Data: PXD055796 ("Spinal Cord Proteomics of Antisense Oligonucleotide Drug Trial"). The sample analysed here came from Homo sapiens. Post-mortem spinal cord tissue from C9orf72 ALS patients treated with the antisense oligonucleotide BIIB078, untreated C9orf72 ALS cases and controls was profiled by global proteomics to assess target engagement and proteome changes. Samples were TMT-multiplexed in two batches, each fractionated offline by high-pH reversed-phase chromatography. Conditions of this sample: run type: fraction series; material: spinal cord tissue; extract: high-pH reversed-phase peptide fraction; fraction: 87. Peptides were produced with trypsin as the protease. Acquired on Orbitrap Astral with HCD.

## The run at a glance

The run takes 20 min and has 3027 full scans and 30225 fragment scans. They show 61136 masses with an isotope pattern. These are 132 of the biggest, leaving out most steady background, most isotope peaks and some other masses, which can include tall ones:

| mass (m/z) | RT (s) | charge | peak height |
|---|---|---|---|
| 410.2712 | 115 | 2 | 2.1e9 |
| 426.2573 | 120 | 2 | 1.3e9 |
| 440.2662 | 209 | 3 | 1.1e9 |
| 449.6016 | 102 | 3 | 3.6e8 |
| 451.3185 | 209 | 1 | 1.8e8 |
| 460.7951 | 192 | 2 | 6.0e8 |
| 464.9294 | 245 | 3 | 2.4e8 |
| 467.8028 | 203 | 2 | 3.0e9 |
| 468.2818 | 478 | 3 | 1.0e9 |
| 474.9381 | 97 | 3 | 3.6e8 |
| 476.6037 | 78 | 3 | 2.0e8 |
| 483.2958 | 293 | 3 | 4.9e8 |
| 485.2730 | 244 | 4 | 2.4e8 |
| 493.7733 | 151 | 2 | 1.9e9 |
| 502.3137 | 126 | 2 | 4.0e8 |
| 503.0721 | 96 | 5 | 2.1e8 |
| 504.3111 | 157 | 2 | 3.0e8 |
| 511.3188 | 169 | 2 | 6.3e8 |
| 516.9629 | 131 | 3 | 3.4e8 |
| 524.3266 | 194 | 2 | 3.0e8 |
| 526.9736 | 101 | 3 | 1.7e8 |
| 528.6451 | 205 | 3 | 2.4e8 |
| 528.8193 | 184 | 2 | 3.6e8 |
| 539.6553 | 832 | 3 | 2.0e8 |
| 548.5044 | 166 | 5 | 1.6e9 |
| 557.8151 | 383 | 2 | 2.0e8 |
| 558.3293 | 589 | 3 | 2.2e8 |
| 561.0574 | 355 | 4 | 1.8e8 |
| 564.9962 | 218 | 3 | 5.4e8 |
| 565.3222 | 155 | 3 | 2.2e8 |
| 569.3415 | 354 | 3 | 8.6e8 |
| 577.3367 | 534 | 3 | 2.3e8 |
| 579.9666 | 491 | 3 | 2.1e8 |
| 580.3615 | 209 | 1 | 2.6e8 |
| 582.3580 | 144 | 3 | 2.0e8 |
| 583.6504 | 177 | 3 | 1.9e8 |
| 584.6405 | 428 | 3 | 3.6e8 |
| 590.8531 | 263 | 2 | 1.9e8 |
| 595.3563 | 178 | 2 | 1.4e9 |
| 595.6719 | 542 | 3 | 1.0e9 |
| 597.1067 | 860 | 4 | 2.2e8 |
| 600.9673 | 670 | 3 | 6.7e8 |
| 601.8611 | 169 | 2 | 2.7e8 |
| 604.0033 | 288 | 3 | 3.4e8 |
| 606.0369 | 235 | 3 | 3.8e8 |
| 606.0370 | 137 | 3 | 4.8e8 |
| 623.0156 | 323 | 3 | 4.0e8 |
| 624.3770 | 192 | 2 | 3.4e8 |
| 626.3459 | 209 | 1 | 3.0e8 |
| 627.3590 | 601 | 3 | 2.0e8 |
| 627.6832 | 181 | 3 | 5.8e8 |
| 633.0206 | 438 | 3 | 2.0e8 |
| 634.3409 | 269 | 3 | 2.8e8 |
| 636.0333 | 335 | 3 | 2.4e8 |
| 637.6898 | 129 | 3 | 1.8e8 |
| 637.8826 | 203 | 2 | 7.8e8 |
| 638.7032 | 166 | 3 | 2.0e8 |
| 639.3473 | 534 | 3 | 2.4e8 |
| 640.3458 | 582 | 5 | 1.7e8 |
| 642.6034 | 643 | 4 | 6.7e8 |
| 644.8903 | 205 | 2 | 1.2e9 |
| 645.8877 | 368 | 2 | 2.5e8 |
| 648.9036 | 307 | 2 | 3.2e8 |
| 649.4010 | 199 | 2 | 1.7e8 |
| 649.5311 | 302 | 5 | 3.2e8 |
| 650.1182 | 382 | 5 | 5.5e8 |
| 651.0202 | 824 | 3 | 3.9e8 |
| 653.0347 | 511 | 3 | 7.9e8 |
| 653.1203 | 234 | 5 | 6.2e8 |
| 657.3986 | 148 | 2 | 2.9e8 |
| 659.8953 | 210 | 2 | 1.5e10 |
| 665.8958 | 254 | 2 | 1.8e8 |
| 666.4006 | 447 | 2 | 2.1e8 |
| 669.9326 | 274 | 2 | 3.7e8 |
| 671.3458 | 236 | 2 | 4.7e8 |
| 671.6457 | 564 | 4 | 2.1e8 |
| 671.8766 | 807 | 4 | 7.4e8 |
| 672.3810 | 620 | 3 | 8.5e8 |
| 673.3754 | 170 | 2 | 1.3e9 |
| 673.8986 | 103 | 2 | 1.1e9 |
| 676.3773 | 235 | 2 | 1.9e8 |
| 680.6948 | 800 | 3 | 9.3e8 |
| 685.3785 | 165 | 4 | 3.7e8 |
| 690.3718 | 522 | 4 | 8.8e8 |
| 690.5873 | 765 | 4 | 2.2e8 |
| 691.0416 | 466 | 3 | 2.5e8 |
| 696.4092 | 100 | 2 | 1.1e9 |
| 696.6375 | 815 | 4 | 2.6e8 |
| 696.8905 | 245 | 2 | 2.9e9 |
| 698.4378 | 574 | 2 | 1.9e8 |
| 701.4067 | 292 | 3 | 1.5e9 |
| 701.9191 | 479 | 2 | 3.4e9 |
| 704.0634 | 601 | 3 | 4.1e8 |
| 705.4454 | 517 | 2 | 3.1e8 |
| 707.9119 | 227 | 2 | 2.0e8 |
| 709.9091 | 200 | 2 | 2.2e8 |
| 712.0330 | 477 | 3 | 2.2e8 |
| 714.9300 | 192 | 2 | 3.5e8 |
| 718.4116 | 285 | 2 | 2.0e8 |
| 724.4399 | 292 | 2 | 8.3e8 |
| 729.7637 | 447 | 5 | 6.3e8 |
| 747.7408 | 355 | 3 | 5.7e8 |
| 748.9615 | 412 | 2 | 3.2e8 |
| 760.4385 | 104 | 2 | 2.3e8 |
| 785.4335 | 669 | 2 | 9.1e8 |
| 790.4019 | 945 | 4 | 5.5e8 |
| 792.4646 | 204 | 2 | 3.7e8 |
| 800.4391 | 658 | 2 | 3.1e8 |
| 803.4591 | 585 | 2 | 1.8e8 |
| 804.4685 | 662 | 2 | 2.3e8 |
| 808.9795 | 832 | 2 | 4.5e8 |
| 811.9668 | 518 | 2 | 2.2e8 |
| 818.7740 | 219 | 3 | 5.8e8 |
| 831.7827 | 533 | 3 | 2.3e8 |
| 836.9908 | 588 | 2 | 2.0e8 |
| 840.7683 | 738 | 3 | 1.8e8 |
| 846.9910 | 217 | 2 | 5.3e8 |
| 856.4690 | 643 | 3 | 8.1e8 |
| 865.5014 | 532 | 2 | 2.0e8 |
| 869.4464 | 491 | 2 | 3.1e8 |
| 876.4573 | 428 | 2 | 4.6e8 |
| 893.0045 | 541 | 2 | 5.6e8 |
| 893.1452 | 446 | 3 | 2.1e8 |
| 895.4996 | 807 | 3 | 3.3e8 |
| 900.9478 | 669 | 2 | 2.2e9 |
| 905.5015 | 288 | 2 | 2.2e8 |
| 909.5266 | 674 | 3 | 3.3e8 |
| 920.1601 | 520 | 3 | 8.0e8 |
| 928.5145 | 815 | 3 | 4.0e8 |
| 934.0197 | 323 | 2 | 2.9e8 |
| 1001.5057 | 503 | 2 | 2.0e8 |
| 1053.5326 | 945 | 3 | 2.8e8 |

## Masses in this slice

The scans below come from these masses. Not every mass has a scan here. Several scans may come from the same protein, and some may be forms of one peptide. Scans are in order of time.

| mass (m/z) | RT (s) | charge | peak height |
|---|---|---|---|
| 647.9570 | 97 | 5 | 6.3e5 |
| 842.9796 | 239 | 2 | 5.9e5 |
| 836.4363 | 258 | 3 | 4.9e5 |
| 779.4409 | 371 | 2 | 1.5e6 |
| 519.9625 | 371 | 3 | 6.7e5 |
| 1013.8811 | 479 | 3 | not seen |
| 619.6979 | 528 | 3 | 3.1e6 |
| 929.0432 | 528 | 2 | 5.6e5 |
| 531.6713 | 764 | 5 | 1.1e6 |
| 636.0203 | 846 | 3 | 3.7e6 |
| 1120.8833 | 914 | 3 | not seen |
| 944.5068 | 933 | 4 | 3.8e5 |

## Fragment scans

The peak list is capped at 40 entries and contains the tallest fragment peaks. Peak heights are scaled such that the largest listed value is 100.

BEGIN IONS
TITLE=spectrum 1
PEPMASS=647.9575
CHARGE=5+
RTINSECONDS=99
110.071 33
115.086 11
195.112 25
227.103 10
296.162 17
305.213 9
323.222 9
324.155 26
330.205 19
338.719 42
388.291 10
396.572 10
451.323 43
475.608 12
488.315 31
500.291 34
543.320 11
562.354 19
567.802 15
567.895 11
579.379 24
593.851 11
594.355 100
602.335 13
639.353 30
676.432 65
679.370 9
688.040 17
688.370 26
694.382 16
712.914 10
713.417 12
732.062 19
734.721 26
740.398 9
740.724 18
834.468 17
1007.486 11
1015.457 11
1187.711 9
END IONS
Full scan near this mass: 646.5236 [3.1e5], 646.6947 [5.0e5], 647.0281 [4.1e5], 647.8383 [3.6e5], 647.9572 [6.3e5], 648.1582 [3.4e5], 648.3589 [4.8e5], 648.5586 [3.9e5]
Candidate sequences:
- [+304.2071]-THK[+304.2071]PDPGTPQHTSSR[+0.9840]PPEPQK[+304.2071], likely, 75%
- [+304.2071]-THK[+304.2071]PDPGTPQ[+0.9840]HTSSRPPEPQK[+304.2071], unlikely, 5%
Localization is not certain.
Annotated peaks (first sequence): {"451.323": "y1", "579.379": "y2", "676.432": "y3", "338.719": "y3++", "500.291": "y6++", "543.320": "b2", "488.315": "b3++", "1187.711": "b5", "594.355": "b5++", "396.572": "b5+++", "834.468": "b10++", "602.335": "b11+++", "562.354": "y2-NH3", "330.205": "y3-NH3++", "712.914": "b8-H2O++", "195.112": "PP internal", "227.103": "PE internal", "324.155": "PPE internal", "110.071": "imm. H", "305.213": "intact tag", "713.417": "b8-H2O++ isotope"}

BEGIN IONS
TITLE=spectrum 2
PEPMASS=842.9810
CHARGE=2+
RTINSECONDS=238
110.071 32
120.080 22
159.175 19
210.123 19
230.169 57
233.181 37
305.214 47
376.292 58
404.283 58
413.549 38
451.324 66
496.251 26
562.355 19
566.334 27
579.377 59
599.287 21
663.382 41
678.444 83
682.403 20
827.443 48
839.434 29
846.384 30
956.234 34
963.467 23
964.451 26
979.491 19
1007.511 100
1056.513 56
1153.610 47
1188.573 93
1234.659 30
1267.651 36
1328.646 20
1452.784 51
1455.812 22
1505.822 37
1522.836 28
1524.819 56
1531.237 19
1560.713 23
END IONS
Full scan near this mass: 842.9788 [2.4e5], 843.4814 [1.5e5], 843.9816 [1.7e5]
Candidate sequences:
- [+304.2071]-VQMTQDVQK[+304.2071], confident, 99%
Annotated peaks: {"451.324": "y1", "579.377": "y2", "678.444": "y3", "1153.610": "y7", "404.283": "b1", "663.382": "b3", "1007.511": "b6", "1234.659": "b8", "562.355": "y2-NH3", "376.292": "a1", "305.214": "intact tag"}

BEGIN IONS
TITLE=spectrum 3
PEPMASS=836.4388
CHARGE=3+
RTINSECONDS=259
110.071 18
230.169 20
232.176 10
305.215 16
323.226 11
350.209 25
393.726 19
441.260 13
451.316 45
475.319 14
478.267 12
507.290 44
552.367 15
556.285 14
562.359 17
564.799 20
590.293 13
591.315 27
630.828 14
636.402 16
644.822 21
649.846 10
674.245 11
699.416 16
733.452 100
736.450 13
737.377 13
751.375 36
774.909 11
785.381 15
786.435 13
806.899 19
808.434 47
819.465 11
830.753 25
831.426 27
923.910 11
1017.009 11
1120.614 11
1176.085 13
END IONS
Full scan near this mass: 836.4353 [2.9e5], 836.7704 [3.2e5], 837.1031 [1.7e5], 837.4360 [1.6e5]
Candidate sequences:
- [+304.2071]-AVSHSLNN[+0.9840]C[+57.0215]VNC[+57.0215]LPGQK[+304.2071], probable, 90%
- [+304.2071]-AVSHSLN[+0.9840]NC[+57.0215]VNC[+57.0215]LPGQK[+304.2071], unlikely, 5%
Localization is not certain.
Annotated peaks (first sequence): {"451.316": "y1", "636.402": "y3", "733.452": "y4", "1120.614": "y7", "1017.009": "y15++", "475.319": "b2", "562.359": "b3", "699.416": "b4", "350.209": "b4++", "786.435": "b5", "393.726": "b5++", "507.290": "b7++", "564.799": "b8++", "644.822": "b9++", "751.375": "b11++", "441.260": "b6-H2O++", "556.285": "b8-NH3++", "830.753": "prec-NH3+++", "110.071": "imm. H", "305.215": "intact tag"}

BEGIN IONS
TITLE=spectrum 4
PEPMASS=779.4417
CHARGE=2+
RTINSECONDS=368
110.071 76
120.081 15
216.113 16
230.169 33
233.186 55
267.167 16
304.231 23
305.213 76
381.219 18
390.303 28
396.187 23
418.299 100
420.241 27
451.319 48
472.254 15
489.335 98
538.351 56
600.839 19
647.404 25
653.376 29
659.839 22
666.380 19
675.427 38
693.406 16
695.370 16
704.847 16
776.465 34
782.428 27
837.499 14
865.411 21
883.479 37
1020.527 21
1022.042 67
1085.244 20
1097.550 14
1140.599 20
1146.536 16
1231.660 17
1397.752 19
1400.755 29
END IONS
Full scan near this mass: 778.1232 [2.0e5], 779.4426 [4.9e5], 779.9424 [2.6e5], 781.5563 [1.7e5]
Candidate sequences:
- [+304.2071]-IAWTEDSK[+304.2071], confident, 99%
Annotated peaks: {"451.319": "y1", "538.351": "y2", "653.376": "y3", "782.428": "y4", "883.479": "y5", "1140.599": "y7", "418.299": "b1", "489.335": "b2", "675.427": "b3", "776.465": "b4", "1020.527": "b6", "390.303": "a1", "305.213": "intact tag"}

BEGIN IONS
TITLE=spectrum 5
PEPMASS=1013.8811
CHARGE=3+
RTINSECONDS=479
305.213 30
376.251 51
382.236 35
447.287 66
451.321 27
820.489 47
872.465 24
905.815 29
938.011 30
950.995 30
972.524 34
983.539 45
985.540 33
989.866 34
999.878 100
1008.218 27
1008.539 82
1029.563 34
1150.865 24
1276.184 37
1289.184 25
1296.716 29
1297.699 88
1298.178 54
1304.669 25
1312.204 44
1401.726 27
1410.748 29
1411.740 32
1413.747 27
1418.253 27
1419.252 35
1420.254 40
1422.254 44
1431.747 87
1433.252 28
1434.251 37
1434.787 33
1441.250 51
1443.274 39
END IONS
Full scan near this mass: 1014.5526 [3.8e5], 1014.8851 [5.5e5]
Candidate sequences:
- [+304.2071]-AAPR[+0.9840]TFLRPSPEDEAIYGPNTK[+304.2071], unlikely, 30%
- [+304.2071]-AAPRTFLR[+0.9840]PSPEDEAIYGPNTK[+304.2071], unlikely, 10%
Localization is not certain.
Annotated peaks (first sequence): {"451.321": "y1", "382.236": "y4++", "820.489": "y5", "983.539": "y6", "1296.716": "y9", "1411.740": "y10", "376.251": "b1", "447.287": "b2", "872.465": "b13++", "972.524": "b15++", "1008.218": "prec-NH3+++", "305.213": "intact tag"}

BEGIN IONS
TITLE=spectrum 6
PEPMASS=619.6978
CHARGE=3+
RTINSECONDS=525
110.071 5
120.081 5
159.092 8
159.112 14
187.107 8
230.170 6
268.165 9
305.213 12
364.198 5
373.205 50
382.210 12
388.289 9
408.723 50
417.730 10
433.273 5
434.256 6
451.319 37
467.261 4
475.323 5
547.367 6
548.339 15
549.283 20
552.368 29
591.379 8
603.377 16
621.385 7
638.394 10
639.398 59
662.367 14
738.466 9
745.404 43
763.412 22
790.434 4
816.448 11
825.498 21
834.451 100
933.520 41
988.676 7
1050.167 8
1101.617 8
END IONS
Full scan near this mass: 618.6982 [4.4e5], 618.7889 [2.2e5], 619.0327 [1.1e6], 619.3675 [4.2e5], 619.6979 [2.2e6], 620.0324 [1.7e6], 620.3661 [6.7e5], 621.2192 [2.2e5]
Candidate sequences:
- [+304.2071]-EDLTAVVSVSTK[+304.2071], confident, 99%
Annotated peaks: {"451.319": "y1", "552.368": "y2", "639.398": "y3", "738.466": "y4", "825.498": "y5", "434.256": "b1", "549.283": "b2", "662.367": "b3", "763.412": "b4", "834.451": "b5", "933.520": "b6", "621.385": "y3-H2O", "745.404": "b4-H2O", "816.448": "b5-H2O", "1101.617": "b8-H2O", "159.112": "VS-CO internal", "187.107": "VS internal", "373.205": "VSVS internal", "305.213": "intact tag"}

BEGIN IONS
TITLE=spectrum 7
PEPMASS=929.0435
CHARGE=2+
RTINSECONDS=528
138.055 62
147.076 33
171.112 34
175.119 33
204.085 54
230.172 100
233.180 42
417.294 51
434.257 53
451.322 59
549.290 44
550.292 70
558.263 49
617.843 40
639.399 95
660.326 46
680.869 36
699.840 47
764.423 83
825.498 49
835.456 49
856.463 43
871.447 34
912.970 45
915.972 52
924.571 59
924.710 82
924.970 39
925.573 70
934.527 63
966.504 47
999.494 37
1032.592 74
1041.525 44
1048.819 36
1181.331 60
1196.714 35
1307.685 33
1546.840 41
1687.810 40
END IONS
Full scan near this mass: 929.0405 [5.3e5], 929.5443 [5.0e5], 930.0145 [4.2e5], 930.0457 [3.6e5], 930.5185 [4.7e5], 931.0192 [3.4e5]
Same neutral mass as scan 6, at another charge and at about the same time. Recurring here: that scan's b1, b2, y1, y3 and y5.
Candidate sequences:
- [+304.2071]-EDLTAVVSVSTK[+304.2071], confident, 99%
Annotated peaks: {"451.322": "y1", "639.399": "y3", "825.498": "y5", "924.571": "y6", "434.257": "b1", "549.290": "b2", "1032.592": "b7"}

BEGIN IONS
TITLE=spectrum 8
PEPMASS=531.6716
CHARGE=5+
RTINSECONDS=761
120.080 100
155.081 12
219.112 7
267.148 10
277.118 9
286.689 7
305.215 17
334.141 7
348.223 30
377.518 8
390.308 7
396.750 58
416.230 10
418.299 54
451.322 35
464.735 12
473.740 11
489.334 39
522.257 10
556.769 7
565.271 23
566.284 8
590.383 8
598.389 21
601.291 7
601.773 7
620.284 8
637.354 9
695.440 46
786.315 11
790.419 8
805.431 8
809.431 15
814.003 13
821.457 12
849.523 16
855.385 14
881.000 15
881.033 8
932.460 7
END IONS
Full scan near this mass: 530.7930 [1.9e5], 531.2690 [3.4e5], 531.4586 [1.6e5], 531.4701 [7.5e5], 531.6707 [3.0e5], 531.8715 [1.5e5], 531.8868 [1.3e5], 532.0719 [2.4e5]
Candidate sequences:
- [+304.2071]-LATGSDDNC[+57.0215]AAFFEGPPFK[+304.2071] via the M+2 peak, probable, 90%
Annotated peaks: {"451.322": "y1", "598.389": "y2", "695.440": "y3", "348.223": "y3++", "396.750": "y4++", "849.523": "y5", "418.299": "b1", "489.334": "b2", "590.383": "b3", "390.308": "a1", "155.081": "GP internal", "219.112": "AF internal", "277.118": "FE internal", "334.141": "FEG internal", "120.080": "imm. F", "305.215": "intact tag"}

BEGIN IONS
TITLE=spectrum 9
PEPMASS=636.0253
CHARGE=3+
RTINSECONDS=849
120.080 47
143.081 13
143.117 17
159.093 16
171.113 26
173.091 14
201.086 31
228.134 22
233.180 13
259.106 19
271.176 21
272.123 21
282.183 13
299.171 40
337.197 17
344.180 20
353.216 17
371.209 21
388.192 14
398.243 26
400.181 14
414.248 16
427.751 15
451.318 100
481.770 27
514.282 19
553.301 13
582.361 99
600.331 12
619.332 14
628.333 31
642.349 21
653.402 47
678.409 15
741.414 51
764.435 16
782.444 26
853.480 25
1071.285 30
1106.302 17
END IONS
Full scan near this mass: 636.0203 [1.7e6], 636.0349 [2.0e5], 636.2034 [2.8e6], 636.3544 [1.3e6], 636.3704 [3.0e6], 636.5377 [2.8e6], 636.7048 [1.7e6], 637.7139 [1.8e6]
Candidate sequences:
- VAGAVTELIQAAEAMK[+304.2071], confident, 99%
Annotated peaks: {"451.318": "y1", "582.361": "y2", "653.402": "y3", "782.444": "y4", "853.480": "y5", "171.113": "b2", "228.134": "b3", "299.171": "b4", "398.243": "b5", "628.333": "b7", "741.414": "b8", "764.435": "y4-H2O", "143.117": "a2", "271.176": "a4", "143.081": "AA internal", "173.091": "AE-CO internal", "201.086": "AE internal", "272.123": "AAE internal", "344.180": "TEL internal", "400.181": "QAAE internal"}

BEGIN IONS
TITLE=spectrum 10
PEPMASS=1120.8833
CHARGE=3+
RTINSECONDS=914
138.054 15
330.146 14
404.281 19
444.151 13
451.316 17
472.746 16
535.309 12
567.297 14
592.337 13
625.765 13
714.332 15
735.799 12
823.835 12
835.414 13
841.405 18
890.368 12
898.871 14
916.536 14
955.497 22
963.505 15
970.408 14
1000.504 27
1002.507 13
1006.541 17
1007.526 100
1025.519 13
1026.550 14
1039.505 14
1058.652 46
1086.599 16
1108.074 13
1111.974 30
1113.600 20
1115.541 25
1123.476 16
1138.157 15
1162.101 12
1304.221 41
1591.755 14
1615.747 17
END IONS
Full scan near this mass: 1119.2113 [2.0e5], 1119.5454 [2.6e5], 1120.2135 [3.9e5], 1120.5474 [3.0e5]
Candidate sequences:
- [+304.2071]-ATDFFGGILMNNTTDVEMAAIDC[+57.0215]DK[+304.2071] via the M+3 peak, likely, 75%
Annotated peaks: {"451.316": "y1", "841.405": "y4", "1025.519": "y6", "592.337": "b3", "1000.504": "b7", "1113.600": "b8", "1007.526": "y6-H2O"}

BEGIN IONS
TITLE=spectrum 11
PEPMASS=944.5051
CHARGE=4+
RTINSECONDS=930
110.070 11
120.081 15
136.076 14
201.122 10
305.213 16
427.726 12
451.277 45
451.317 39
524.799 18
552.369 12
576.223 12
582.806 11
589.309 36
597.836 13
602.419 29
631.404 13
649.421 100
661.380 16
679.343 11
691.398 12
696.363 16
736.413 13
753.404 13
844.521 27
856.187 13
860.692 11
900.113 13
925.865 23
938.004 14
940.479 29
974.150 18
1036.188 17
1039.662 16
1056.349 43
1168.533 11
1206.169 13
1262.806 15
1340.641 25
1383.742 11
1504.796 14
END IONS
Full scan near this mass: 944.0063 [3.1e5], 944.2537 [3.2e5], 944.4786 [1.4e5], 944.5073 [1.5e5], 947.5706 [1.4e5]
Candidate sequences:
- [+304.2071]-LAINQGM[+15.9949]EVDLVTGLAIEEAC[+57.0215]YAQTIPTK[+304.2071] via the M+2 peak, possible, 60%
Annotated peaks: {"451.317": "y1", "552.369": "y2", "649.421": "y3", "602.419": "b3", "844.521": "b5", "1504.796": "b11", "631.404": "y3-H2O", "136.076": "imm. Y", "305.213": "intact tag"}

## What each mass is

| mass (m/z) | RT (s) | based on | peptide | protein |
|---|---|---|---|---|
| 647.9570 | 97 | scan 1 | [+304.2071]-THK[+304.2071]PDPGTPQHTSSR[+0.9840]PPEPQK[+304.2071] (site uncertain) | TJP2 |
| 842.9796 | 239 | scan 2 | [+304.2071]-VQMTQDVQK[+304.2071] | PFKP |
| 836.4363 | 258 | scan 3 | [+304.2071]-AVSHSLNN[+0.9840]C[+57.0215]VNC[+57.0215]LPGQK[+304.2071] (site uncertain) | TLN2 |
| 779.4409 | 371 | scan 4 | [+304.2071]-IAWTEDSK[+304.2071] | WDR1 |
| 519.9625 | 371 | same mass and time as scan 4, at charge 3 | [+304.2071]-IAWTEDSK[+304.2071] | WDR1 |
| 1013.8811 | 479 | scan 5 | [+304.2071]-AAPR[+0.9840]TFLRPSPEDEAIYGPNTK[+304.2071] (only a guess) | TJP2, if the peptide is right |
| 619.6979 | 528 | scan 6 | [+304.2071]-EDLTAVVSVSTK[+304.2071] | TJP2 |
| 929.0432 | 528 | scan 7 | [+304.2071]-EDLTAVVSVSTK[+304.2071] | TJP2 |
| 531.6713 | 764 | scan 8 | [+304.2071]-LATGSDDNC[+57.0215]AAFFEGPPFK[+304.2071] via the M+2 peak | WDR1 |
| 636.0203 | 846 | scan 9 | VAGAVTELIQAAEAMK[+304.2071] | TLN2 |
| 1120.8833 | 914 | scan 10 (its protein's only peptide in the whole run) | [+304.2071]-ATDFFGGILMNNTTDVEMAAIDC[+57.0215]DK[+304.2071] via the M+3 peak (uncertain) | SEC24D, if the peptide is right (rests on one peptide) |
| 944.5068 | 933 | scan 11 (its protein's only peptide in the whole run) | [+304.2071]-LAINQGM[+15.9949]EVDLVTGLAIEEAC[+57.0215]YAQTIPTK[+304.2071] via the M+2 peak (uncertain) | AUH, if the peptide is right (rests on one peptide) |

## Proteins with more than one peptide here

- Scans 1, 6 and 7: 2 peptides of Tight junction protein 2 (TJP2, Q9UDY2). These scans cover residues 704-715 and 1124-1144 of its 1190 residues. Scan 5 may belong here too.
- Scans 3 and 9: 2 peptides of Talin-2 (TLN2, Q9Y4G6). These scans cover residues 1193-1209 and 2277-2292 of its 2542 residues.
- Scans 4 and 8: 2 peptides of WD repeat-containing protein 1 (WDR1, O75083). These scans cover residues 108-115 and 162-180 of its 606 residues.